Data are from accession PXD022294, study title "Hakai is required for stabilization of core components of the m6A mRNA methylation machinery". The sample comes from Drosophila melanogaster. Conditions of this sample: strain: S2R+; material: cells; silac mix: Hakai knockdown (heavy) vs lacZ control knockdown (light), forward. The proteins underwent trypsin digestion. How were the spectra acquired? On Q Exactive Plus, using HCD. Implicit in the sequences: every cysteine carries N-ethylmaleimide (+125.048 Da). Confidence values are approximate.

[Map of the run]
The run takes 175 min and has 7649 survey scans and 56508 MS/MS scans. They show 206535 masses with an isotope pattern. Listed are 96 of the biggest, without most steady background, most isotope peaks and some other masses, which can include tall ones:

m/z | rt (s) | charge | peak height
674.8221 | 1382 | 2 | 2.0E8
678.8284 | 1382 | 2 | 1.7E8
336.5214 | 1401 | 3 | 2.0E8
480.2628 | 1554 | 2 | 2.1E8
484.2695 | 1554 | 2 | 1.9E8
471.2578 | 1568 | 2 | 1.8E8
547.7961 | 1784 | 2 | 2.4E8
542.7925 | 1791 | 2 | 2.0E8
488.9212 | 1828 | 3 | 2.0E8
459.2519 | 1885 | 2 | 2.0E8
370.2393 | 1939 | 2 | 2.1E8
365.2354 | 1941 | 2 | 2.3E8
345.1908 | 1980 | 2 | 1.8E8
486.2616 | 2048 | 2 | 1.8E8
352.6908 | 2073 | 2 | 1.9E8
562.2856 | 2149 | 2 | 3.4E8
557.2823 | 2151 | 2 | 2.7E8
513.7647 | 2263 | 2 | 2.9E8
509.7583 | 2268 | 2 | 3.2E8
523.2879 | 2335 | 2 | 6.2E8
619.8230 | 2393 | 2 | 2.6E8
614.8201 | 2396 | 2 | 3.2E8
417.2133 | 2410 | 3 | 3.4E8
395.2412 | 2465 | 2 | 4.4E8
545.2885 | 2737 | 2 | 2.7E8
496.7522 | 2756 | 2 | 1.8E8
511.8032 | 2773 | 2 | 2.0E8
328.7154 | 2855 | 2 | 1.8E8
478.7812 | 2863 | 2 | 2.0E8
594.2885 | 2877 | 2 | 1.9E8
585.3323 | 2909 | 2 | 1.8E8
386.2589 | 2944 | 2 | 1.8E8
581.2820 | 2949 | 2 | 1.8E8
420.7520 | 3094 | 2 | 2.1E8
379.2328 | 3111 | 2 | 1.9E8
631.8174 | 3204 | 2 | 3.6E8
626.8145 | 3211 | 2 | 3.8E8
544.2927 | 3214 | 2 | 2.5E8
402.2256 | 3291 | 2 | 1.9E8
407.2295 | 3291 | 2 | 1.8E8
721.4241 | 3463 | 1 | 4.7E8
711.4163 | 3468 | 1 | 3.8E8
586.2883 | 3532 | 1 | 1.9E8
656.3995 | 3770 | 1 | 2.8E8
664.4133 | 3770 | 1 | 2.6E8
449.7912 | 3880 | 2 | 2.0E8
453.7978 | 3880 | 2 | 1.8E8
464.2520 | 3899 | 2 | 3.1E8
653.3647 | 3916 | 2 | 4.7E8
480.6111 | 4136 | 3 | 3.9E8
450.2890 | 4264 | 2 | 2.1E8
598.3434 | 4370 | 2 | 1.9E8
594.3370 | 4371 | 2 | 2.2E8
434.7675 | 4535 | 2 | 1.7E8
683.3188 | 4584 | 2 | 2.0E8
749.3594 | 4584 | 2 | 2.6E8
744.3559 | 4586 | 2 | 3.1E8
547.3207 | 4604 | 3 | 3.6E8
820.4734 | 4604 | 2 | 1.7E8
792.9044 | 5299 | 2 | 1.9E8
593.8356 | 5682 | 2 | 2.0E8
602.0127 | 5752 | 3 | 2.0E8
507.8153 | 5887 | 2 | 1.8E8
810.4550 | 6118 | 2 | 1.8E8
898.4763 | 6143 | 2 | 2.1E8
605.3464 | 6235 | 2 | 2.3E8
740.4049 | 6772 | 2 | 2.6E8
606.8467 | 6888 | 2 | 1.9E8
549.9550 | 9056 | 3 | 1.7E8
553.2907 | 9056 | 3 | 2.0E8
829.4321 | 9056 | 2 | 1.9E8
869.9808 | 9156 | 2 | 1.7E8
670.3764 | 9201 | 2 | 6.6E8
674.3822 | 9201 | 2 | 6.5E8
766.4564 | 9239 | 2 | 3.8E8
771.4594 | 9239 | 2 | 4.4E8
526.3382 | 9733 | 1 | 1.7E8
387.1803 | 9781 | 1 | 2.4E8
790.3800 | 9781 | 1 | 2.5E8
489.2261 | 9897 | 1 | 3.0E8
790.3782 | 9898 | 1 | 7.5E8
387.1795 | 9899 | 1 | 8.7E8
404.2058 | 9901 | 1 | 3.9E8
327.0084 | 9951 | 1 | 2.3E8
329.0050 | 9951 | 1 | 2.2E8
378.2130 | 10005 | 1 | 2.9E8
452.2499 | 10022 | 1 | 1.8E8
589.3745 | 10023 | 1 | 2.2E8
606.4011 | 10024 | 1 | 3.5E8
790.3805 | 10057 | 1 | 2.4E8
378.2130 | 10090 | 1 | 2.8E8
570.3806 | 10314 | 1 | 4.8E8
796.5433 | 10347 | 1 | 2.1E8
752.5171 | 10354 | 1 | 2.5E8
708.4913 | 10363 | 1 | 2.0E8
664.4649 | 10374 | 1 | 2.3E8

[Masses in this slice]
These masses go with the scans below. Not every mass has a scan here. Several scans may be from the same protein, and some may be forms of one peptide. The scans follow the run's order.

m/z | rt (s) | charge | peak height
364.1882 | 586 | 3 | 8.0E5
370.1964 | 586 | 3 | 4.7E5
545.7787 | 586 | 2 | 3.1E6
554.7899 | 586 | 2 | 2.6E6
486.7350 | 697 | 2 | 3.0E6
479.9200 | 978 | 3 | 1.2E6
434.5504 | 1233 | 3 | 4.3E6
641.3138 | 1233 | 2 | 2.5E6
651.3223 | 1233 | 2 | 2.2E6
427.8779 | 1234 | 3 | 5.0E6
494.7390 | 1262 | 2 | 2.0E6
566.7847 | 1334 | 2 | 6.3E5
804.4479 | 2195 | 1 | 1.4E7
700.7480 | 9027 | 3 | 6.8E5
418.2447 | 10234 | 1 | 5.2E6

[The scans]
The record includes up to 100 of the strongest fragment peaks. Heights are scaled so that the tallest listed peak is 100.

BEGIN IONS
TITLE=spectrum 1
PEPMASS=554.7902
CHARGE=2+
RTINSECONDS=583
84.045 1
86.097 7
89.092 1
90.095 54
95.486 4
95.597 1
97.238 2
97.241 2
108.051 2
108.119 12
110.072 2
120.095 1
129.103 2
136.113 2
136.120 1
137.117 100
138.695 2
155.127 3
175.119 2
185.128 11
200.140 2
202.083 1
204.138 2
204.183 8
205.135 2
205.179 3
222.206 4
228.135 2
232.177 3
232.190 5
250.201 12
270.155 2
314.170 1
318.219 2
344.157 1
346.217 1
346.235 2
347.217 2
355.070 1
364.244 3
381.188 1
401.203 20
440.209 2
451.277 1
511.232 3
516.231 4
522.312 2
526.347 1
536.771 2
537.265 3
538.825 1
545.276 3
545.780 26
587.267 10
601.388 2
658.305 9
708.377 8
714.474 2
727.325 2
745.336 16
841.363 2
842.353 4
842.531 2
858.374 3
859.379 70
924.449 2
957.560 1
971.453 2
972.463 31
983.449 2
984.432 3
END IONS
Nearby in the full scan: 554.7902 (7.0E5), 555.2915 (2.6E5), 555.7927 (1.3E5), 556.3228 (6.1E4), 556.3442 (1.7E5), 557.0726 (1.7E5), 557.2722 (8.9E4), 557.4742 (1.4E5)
Proposed peptide: K[+8.0142]INSAADSER[+10.0083], probability 0.99
Protein: Replication protein A 70 kDa DNA-binding subunit (RPA1, Q24492)
Peak identities: 84.05 imm(E-18); 86.10 imm(L/I); 185.13 y1; 200.14 IN-28 internal; 202.08 NS internal; 222.21 a2; 228.14 IN internal; 232.19 b2-18; 250.20 b2; 314.17 y2; 344.16 NSAA internal; 346.24 b3-18; 347.22 b3-17; 364.24 b3; 401.20 y3; 451.28 b4; 516.23 y4; 522.31 b5; 545.78 parent-18^2+; 587.27 y5; 658.31 y6; 708.38 b7; 727.33 y7-18; 745.34 y7; 841.36 y8-18; 842.35 y8-17; 859.38 y8; 924.45 b9; 972.46 y9

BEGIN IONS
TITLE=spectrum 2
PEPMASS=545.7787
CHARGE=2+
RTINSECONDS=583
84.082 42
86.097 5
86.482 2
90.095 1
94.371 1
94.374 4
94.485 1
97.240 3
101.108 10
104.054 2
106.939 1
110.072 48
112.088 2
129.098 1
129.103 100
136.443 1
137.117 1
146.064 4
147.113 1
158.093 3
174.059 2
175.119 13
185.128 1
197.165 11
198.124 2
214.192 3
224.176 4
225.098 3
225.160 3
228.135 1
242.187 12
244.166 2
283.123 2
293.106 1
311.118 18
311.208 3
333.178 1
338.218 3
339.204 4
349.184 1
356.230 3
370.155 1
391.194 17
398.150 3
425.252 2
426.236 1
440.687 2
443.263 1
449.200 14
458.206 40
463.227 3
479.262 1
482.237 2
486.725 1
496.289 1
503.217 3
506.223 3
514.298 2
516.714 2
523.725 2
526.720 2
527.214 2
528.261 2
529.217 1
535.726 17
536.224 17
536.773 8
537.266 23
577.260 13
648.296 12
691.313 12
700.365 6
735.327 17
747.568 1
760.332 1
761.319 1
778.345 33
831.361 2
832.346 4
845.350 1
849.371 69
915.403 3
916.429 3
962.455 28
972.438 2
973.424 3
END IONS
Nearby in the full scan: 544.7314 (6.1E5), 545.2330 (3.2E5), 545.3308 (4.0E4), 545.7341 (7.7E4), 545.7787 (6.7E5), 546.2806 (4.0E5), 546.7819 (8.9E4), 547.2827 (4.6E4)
Proposed peptide: KINSAADSER, probability 0.99
Protein: Replication protein A 70 kDa DNA-binding subunit (RPA1, Q24492)
Peak identities: 84.08 imm(K-17); 86.10 imm(L/I); 101.11 a1; 112.09 imm(R-17); 158.09 y1-17; 175.12 y1; 214.19 a2; 224.18 b2-18; 225.16 b2-17; 242.19 b2; 338.22 b3-18; 339.20 b3-17; 356.23 b3; 391.19 y3; 425.25 b4-18; 426.24 b4-17; 443.26 b4; 496.29 b5-18; 506.22 y4; 514.30 b5; 536.77 parent-18^2+; 537.27 parent-17^2+; 577.26 y5; 648.30 y6; 700.37 b7; 735.33 y7; 831.36 y8-18; 832.35 y8-17; 849.37 y8; 962.46 y9

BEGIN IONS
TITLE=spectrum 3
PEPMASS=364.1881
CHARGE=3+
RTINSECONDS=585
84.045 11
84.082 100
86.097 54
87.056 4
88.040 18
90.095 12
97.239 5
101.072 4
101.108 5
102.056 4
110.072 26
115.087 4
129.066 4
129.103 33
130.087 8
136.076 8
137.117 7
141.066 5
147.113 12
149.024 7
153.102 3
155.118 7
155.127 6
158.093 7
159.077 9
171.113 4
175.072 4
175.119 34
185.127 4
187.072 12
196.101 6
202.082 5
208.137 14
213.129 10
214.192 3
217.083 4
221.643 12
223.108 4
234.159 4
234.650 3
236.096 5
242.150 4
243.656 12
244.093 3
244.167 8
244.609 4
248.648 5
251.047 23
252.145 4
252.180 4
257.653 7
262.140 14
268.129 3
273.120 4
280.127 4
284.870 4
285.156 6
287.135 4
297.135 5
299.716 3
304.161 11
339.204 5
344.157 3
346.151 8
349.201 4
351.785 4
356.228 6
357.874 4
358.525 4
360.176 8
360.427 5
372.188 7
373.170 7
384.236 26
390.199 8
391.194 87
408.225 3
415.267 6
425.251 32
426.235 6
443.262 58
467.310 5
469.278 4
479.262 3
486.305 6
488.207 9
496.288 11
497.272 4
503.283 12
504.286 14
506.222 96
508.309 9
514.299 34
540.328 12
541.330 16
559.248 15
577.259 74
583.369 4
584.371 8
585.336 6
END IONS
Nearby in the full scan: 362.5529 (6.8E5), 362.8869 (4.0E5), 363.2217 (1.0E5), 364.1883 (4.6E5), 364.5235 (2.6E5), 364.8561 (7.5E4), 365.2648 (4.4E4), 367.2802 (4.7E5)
Same neutral mass as scan 2, at another charge and at about the same time. The peaks in common include scan 2's b3, b4, b5, y1, y3, y4 and y5.
Proposed peptide: KINSAADSER, probability 0.99
Protein: Replication protein A 70 kDa DNA-binding subunit (RPA1, Q24492)
Peak identities: 84.05 imm(E-18); 84.08 imm(K-17); 86.10 imm(L/I); 87.06 imm(N); 88.04 imm(D); 101.11 a1; 102.06 imm(E); 141.07 SA-18 internal; 158.09 y1-17; 159.08 SA internal; 175.12 y1; 187.07 AD internal; 196.10 y3^2+; 202.08 NS internal; 213.13 b4-18^2+; 214.19 a2; 217.08 SE internal; 244.61 y4-18^2+; 248.65 b5-18^2+; 257.65 b5^2+; 273.12 NSA internal; 280.13 y5-18^2+; 287.14 y2-17; 304.16 y2; 339.20 b3-17; 344.16 NSAA internal; 356.23 b3; 391.19 y3; 415.27 a4; 425.25 b4-18; 426.24 b4-17; 443.26 b4; 486.31 a5; 488.21 y4-18; 496.29 b5-18; 497.27 b5-17; 506.22 y4; 514.30 b5; 559.25 y5-18; 577.26 y5; 585.34 b6

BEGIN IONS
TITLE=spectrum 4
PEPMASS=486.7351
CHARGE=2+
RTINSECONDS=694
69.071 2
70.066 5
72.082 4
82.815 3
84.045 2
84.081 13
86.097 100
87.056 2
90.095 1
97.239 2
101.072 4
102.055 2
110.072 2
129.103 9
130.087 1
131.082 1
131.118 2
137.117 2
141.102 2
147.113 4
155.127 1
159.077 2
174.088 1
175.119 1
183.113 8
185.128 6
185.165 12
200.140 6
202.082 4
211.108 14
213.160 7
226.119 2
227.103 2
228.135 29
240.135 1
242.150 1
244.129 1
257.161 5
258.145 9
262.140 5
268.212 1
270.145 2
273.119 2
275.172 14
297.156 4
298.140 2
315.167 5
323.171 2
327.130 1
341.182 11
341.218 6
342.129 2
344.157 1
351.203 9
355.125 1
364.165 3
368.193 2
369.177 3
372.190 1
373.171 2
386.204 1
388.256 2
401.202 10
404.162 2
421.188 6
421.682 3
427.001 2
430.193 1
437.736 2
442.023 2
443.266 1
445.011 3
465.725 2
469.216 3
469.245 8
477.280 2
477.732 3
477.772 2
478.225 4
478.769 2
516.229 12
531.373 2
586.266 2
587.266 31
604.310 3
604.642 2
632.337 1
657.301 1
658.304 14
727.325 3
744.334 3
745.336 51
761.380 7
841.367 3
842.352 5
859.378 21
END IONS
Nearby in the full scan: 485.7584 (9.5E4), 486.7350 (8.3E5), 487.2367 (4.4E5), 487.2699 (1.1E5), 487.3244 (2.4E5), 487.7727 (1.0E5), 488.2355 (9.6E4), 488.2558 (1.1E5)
Against scan 1, this peptide measures about 136.11 Da lighter. Recurring here: scan 1's y1, y3, y4, y5, y6, y7 and y8. Shifted by that mass: that scan's b3 to 228.14 (b2 here), b4 to 315.17 (b3 here), b5 to 386.20 (b4 here).
Proposed peptide: INSAADSER[+10.0083], probability 0.99
Protein: Replication protein A 70 kDa DNA-binding subunit (RPA1, Q24492)
Peak identities: 84.05 imm(E-18); 86.10 imm(L/I); 87.06 imm(N); 102.06 imm(E); 131.08 SA-28 internal; 159.08 SA internal; 174.09 NS-28 internal; 185.13 y1; 200.14 a2; 202.08 NS internal; 211.11 b2-17; 228.14 b2; 273.12 NSA internal; 297.16 b3-18; 298.14 b3-17; 315.17 b3; 344.16 NSAA internal; 364.17 y7-18^2+; 368.19 b4-18; 369.18 b4-17; 373.17 y7^2+; 386.20 b4; 401.20 y3; 421.19 y8-18^2+; 421.68 y8-17^2+; 430.19 y8^2+; 477.73 parent-18^2+; 478.23 parent-17^2+; 516.23 y4; 587.27 y5; 658.30 y6; 727.33 y7-18; 745.34 y7; 841.37 y8-18; 842.35 y8-17; 859.38 y8

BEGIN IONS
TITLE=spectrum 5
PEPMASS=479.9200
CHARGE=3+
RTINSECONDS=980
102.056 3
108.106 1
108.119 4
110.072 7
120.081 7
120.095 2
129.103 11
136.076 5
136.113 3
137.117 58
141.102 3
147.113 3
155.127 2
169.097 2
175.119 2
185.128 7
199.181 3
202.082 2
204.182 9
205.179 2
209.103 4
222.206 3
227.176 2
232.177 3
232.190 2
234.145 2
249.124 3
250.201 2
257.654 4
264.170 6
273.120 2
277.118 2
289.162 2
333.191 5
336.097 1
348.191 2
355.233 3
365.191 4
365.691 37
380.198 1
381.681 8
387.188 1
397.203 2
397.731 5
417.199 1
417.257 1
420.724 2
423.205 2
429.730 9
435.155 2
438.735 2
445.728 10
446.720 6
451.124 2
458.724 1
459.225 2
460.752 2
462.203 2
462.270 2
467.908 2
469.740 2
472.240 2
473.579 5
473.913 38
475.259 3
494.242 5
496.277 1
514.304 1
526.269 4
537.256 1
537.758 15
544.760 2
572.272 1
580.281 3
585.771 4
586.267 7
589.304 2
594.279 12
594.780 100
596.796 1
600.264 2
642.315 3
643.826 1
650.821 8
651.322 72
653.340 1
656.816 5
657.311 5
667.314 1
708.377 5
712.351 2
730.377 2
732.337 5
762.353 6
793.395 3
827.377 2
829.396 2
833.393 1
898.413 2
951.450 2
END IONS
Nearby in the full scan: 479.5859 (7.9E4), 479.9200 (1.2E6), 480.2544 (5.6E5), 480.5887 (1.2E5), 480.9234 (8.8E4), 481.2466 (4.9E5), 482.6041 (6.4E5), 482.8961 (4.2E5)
Compared with scan 1, the neutral mass is about 329.17 Da heavier. Shared peaks include scan 1's b2, b7 and y1. Moved by the same mass: that scan's y3 to 730.38 (y5 here).
Proposed peptide: K[+8.0142]INSAADSER[+10.0083]YR[+10.0083], probability 0.99
Protein: Replication protein A 70 kDa DNA-binding subunit (RPA1, Q24492)
Peak identities: 102.06 imm(E); 136.08 imm(Y); 185.13 y1; 202.08 NS internal; 222.21 a2; 232.19 b2-18; 250.20 b2; 257.65 y3^2+; 273.12 NSA internal; 348.19 y2; 365.69 y5^2+; 423.21 y6^2+; 458.72 y7^2+; 459.23 ER[+10.0083]Y internal; 473.91 parent-18^3+; 494.24 y8^2+; 514.30 y3; 537.76 y9^2+; 585.77 y10-18^2+; 586.27 y10-17^2+; 594.78 y10^2+; 642.32 y11-18^2+; 651.32 y11^2+; 708.38 b7; 730.38 y5

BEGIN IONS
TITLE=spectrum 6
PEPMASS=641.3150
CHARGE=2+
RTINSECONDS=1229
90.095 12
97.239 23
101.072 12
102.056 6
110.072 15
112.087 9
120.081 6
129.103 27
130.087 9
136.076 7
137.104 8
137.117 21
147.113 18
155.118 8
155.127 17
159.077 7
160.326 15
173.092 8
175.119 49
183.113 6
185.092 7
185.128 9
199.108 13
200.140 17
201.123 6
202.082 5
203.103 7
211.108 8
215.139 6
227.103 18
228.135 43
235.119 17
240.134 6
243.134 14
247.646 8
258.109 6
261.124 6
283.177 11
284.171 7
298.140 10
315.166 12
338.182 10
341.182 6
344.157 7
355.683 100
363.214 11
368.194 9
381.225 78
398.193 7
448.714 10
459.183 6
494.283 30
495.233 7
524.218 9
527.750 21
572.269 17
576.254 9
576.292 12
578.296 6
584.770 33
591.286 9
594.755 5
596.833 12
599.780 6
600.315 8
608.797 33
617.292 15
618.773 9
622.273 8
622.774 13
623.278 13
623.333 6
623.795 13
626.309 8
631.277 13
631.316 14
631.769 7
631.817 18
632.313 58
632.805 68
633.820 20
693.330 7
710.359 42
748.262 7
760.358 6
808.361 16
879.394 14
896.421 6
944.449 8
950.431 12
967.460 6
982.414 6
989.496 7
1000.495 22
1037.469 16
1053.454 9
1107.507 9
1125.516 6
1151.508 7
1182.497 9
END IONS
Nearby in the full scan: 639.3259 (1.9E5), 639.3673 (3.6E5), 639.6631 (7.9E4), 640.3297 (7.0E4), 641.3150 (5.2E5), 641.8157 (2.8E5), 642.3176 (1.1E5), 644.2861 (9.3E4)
Compared with scan 4, this peptide measures about 309.16 Da heavier. The peaks in common include that scan's b2 and b3. Moved by the same mass, divided by the ion's charge: that scan's y1 to 494.28 (y3 here), y3 to 710.36 (y5 here), y5 to 896.42 (y7 here), y6 to 967.46 (y8 here), y7^2+ to 527.75 (y9^2+ here).
Proposed peptide: INSAADSERYR, probability 0.99
Protein: Replication protein A 70 kDa DNA-binding subunit (RPA1, Q24492)
Peak identities: 102.06 imm(E); 112.09 imm(R-17); 136.08 imm(Y); 159.08 SA internal; 175.12 y1; 200.14 a2; 202.08 NS internal; 211.11 b2-17; 228.14 b2; 258.11 AAD internal; 298.14 b3-17; 315.17 b3; 338.18 y2; 344.16 NSAA internal; 355.68 y5^2+; 368.19 b4-18; 448.71 y7^2+; 494.28 y3; 527.75 y9^2+; 572.27 b6; 576.25 y10-17^2+; 584.77 y10^2+; 632.31 parent-18^2+; 632.81 parent-17^2+; 693.33 y5-17; 710.36 y5; 808.36 y6-17; 879.39 y7-17; 896.42 y7; 944.45 b9; 950.43 y8-17; 967.46 y8; 1037.47 y9-17; 1107.51 b10; 1151.51 y10-17

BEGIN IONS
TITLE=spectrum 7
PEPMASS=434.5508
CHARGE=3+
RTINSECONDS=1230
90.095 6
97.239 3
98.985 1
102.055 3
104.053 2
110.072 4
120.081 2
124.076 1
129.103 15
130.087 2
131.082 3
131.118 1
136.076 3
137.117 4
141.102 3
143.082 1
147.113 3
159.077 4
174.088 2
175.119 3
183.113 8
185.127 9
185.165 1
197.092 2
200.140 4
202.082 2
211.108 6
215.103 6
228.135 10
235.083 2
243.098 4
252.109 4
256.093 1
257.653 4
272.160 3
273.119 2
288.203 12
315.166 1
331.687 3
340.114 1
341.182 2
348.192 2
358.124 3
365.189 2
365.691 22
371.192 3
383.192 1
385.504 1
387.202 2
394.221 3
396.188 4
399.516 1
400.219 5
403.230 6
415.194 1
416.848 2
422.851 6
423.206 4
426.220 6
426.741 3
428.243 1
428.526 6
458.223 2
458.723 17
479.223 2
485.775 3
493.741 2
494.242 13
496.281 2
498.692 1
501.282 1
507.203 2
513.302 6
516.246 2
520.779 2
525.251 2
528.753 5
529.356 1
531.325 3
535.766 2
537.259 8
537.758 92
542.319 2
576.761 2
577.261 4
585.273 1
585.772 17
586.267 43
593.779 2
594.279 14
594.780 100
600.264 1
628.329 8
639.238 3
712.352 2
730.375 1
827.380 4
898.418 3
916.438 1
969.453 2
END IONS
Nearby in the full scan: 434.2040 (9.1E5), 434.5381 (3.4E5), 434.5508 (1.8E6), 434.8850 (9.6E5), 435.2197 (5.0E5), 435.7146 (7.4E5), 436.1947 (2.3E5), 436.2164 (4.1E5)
Compared with scan 6, the neutral mass is about 20.02 Da heavier. Shared peaks include scan 6's b2 and b3. Shifted by that mass, divided by the ion's charge: scan 6's y5 to 730.38, y5^2+ to 365.69, y7 to 916.44, y7^2+ to 458.72, y9^2+ to 537.76.
Proposed peptide: INSAADSER[+10.0083]YR[+10.0083], probability 0.99
Protein: Replication protein A 70 kDa DNA-binding subunit (RPA1, Q24492)
Peak identities: 102.06 imm(E); 131.08 SA-28 internal; 136.08 imm(Y); 143.08 AA internal; 159.08 SA internal; 174.09 NS-28 internal; 185.13 y1; 200.14 a2; 202.08 NS internal; 211.11 b2-17; 228.14 b2; 257.65 y3^2+; 273.12 NSA internal; 315.17 b3; 348.19 y2; 365.69 y5^2+; 383.19 SER[+10.0083] internal; 423.21 y6^2+; 458.72 y7^2+; 494.24 y8^2+; 528.75 y9-18^2+; 537.76 y9^2+; 585.77 y10-18^2+; 586.27 y10-17^2+; 594.78 y10^2+; 730.38 y5; 916.44 y7

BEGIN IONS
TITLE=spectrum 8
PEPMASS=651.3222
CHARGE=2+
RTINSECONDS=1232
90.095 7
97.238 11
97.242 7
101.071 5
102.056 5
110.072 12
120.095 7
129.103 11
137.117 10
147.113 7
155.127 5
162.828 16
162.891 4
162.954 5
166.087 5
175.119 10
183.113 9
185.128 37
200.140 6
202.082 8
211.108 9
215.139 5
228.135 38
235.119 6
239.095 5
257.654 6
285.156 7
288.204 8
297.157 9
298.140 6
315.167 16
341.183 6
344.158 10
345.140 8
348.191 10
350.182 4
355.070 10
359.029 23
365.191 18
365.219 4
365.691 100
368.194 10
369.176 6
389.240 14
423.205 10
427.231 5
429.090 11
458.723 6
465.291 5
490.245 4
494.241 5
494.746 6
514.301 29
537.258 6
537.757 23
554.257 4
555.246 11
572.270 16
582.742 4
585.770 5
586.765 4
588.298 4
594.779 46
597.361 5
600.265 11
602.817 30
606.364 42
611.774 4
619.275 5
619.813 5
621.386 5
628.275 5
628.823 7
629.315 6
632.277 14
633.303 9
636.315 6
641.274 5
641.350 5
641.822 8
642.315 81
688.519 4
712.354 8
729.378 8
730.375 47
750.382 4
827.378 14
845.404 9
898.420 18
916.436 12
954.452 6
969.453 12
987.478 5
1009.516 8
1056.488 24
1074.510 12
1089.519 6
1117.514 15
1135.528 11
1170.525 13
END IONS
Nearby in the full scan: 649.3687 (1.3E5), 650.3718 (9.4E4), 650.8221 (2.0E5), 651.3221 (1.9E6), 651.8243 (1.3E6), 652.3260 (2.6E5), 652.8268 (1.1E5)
The same neutral mass as scan 7, at another charge and at about the same time. The peaks in common include scan 7's y5, y5^2+, y6^2+, y7, y7^2+, y8^2+, y9^2+ and y10^2+.
Proposed peptide: INSAADSER[+10.0083]YR[+10.0083], probability 0.99
Protein: Replication protein A 70 kDa DNA-binding subunit (RPA1, Q24492)
Peak identities: 102.06 imm(E); 185.13 y1; 200.14 a2; 202.08 NS internal; 211.11 b2-17; 228.14 b2; 297.16 b3-18; 298.14 b3-17; 315.17 b3; 344.16 NSAA internal; 345.14 SAAD internal; 348.19 y2; 365.69 y5^2+; 368.19 b4-18; 369.18 b4-17; 423.21 y6^2+; 458.72 y7^2+; 494.24 y8^2+; 494.75 y8^2+ isotope; 514.30 y3; 537.76 y9^2+; 554.26 b6-18; 555.25 b6-17; 572.27 b6; 585.77 y10-18^2+; 594.78 y10^2+; 642.32 parent-18^2+; 730.38 y5; 845.40 y6; 916.44 y7; 954.45 b9; 987.48 y8; 1074.51 y9; 1089.52 a10; 1117.51 b10

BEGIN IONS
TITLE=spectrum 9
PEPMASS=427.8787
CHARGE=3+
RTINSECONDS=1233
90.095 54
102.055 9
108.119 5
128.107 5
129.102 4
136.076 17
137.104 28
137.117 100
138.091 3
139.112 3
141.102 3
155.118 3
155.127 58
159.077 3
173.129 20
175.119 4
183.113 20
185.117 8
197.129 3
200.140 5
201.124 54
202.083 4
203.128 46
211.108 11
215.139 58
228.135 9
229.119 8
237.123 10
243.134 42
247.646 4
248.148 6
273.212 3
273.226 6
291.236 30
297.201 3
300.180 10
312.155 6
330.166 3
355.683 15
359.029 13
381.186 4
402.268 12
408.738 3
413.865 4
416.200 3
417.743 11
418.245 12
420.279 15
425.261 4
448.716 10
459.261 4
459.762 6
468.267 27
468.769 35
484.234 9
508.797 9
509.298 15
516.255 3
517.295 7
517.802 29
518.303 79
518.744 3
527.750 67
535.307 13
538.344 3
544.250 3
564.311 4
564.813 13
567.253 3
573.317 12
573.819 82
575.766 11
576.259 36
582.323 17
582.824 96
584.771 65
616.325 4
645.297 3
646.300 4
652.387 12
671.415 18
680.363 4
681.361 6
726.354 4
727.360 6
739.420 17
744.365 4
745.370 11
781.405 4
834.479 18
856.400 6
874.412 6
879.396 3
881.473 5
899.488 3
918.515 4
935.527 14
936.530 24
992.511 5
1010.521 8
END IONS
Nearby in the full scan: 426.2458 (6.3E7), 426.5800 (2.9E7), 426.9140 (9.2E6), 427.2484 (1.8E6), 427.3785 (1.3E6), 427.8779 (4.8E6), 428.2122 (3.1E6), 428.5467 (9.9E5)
Same neutral mass as scan 6, at another charge and at about the same time. The peaks in common include scan 6's b2, y1, y5^2+, y7^2+, y9^2+ and y10^2+.
Proposed peptide: INSAADSERYR, probability 0.99
Protein: Replication protein A 70 kDa DNA-binding subunit (RPA1, Q24492)
Peak identities: 102.06 imm(E); 136.08 imm(Y); 175.12 y1; 200.14 a2; 211.11 b2-17; 228.14 b2; 247.65 y3^2+; 355.68 y5^2+; 448.72 y7^2+; 484.23 y8^2+; 518.74 y9-18^2+; 527.75 y9^2+; 575.77 y10-18^2+; 576.26 y10-17^2+; 584.77 y10^2+; 879.40 y7-17

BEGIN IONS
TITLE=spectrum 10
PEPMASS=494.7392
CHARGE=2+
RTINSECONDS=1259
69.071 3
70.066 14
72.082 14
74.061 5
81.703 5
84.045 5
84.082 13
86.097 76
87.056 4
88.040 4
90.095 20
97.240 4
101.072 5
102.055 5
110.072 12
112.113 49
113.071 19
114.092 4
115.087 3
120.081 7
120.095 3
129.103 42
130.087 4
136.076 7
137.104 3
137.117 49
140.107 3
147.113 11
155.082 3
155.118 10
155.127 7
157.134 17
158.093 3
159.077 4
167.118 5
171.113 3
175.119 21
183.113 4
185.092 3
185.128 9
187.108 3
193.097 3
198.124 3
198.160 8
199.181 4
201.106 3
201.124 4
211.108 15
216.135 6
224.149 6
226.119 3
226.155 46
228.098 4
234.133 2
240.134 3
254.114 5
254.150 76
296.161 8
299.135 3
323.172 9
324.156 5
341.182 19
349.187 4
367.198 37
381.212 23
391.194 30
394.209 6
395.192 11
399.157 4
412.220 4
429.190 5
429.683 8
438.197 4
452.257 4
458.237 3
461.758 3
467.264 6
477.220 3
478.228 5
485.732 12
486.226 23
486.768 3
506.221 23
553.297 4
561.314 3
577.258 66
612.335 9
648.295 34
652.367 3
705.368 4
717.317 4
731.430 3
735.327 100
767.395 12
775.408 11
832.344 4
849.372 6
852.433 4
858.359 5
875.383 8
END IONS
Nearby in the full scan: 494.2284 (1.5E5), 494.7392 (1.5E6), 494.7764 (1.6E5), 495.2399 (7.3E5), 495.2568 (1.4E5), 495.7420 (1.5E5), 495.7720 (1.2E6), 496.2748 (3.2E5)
Compared with scan 3, the neutral mass is about 102.08 Da lighter. The peaks in common include scan 3's y1, y3, y4 and y5. Moved by the same mass: scan 3's b3 to 254.15 (b2 here), b4 to 341.18 (b3 here), b5 to 412.22 (b4 here).
Proposed peptide: [+26.0157]-INSAADSER, probability 0.75; or anything else, probability 0.25
Protein: Replication protein A 70 kDa DNA-binding subunit (RPA1, Q24492), if the peptide is right
Peak identities: 84.05 imm(E-18); 86.10 imm(L/I); 87.06 imm(N); 88.04 imm(D); 102.06 imm(E); 112.11 a1; 140.11 b1; 158.09 y1-17; 159.08 SA internal; 175.12 y1; 226.16 a2; 254.15 b2; 323.17 b3-18; 324.16 b3-17; 341.18 b3; 391.19 y3; 394.21 b4-18; 395.19 b4-17; 412.22 b4; 485.73 parent-18^2+; 486.23 parent-17^2+; 506.22 y4; 577.26 y5; 648.30 y6; 717.32 y7-18; 735.33 y7; 832.34 y8-17; 849.37 y8

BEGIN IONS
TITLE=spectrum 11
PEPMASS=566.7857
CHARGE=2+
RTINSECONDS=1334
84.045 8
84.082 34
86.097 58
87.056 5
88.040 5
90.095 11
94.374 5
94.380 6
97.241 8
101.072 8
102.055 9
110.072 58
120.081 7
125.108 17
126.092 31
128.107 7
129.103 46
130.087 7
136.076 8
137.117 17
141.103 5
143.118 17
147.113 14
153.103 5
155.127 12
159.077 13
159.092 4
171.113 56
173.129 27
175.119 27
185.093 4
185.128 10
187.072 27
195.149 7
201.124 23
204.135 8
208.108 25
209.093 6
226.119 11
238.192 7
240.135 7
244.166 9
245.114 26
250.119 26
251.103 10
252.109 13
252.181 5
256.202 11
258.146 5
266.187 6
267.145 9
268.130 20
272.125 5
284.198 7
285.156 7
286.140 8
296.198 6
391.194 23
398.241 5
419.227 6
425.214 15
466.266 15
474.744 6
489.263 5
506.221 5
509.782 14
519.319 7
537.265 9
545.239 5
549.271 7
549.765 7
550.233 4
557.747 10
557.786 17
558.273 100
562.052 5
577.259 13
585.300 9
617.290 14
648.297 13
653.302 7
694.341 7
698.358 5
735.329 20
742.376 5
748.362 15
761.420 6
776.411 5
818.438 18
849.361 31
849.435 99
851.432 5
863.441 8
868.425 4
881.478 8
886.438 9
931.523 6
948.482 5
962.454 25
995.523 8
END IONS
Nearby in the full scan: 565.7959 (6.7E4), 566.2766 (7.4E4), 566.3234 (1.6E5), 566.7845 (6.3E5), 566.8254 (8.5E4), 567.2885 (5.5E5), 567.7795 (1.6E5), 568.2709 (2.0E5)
Against scan 2, the neutral mass is about 42.01 Da heavier. Recurring here: that scan's y1, y3, y4, y5, y6, y7 and y9. Shifted by that mass: that scan's b2 to 284.20, b3 to 398.24, b7 to 742.38.
Proposed peptide: [+42.0106]-KINSAADSER, probability 0.90
Protein: Replication protein A 70 kDa DNA-binding subunit (RPA1, Q24492)
Peak identities: 84.05 imm(E-18); 84.08 imm(K-17); 86.10 imm(L/I); 87.06 imm(N); 88.04 imm(D); 102.06 imm(E); 143.12 a1; 171.11 b1; 175.12 y1; 256.20 a2; 266.19 b2-18; 284.20 b2; 391.19 y3; 398.24 b3; 506.22 y4; 558.27 parent-17^2+; 577.26 y5; 648.30 y6; 735.33 y7; 742.38 b7; 962.45 y9

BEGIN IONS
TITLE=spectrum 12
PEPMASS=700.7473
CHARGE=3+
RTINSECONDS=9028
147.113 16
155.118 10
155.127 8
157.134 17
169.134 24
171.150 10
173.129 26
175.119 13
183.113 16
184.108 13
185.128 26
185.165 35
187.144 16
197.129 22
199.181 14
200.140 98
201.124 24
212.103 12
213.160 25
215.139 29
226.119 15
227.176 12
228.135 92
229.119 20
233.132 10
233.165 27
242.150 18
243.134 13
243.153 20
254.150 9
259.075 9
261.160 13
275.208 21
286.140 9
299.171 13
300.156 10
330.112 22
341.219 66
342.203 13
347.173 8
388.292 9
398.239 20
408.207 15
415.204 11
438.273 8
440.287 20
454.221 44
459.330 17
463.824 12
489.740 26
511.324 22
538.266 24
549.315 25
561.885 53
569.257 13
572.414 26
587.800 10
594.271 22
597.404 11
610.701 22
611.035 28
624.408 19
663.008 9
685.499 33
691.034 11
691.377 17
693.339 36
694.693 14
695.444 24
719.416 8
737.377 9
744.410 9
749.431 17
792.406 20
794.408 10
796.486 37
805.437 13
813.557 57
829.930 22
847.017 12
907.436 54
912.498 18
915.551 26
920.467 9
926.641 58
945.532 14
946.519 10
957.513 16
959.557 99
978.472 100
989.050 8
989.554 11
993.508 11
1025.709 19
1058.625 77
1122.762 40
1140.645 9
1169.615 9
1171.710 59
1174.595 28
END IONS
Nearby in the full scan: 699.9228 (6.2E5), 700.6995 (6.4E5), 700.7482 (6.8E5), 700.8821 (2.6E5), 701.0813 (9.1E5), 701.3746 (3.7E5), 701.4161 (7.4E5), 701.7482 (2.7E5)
Proposed peptide: [+26.0157]-IMHGEVVDAPVLQILAIKK, probability 0.40; or anything else, probability 0.60
Protein: Replication protein A 70 kDa DNA-binding subunit (RPA1, Q24492), if the peptide is right
Peak identities: 147.11 y1; 243.15 a2; 275.21 y2; 286.14 GEV internal; 341.22 VLQ internal; 347.17 b6^2+; 388.29 y3; 408.21 b3; 438.27 PVLQ internal; 454.22 b8^2+; 459.33 y4; 463.82 y8^2+; 489.74 b9^2+; 538.27 b10^2+; 561.89 y10^2+; 572.41 y5; 587.80 b11^2+; 594.27 b5; 597.40 y11^2+; 610.70 y17^3+; 611.04 y17^3+ isotope; 685.50 y6; 693.34 b6; 695.44 y13-18^2+; 792.41 b7; 813.56 y7; 847.02 y16^2+; 907.44 b8; 915.55 y17^2+; 926.64 y8; 978.47 b9; 1025.71 y9; 1122.76 y10; 1174.60 b11

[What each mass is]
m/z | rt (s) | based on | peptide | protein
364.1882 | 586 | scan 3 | KINSAADSER | RPA1
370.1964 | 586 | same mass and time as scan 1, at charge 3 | K[+8.0142]INSAADSER[+10.0083] | RPA1
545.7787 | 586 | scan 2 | KINSAADSER | RPA1
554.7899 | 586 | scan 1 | K[+8.0142]INSAADSER[+10.0083] | RPA1
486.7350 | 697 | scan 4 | INSAADSER[+10.0083] | RPA1
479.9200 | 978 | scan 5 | K[+8.0142]INSAADSER[+10.0083]YR[+10.0083] | RPA1
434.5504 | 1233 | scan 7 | INSAADSER[+10.0083]YR[+10.0083] | RPA1
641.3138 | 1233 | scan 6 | INSAADSERYR | RPA1
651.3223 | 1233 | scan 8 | INSAADSER[+10.0083]YR[+10.0083] | RPA1
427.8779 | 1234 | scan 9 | INSAADSERYR | RPA1
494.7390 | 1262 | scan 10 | [+26.0157]-INSAADSER (uncertain) | RPA1, if the peptide is right
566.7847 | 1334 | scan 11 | [+42.0106]-KINSAADSER | RPA1
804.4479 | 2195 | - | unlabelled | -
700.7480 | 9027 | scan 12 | [+26.0157]-IMHGEVVDAPVLQILAIKK (only a guess) | RPA1, if the peptide is right
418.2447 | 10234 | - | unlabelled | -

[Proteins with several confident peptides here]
- Scans 1, 2, 3, 4, 5, 6, 7, 8, 9 and 11: 4 peptides of Replication protein A 70 kDa DNA-binding subunit (RPA1, Q24492). These scans cover residues 32-43 of its 603 residues. Scans 10 and 12 may belong here too.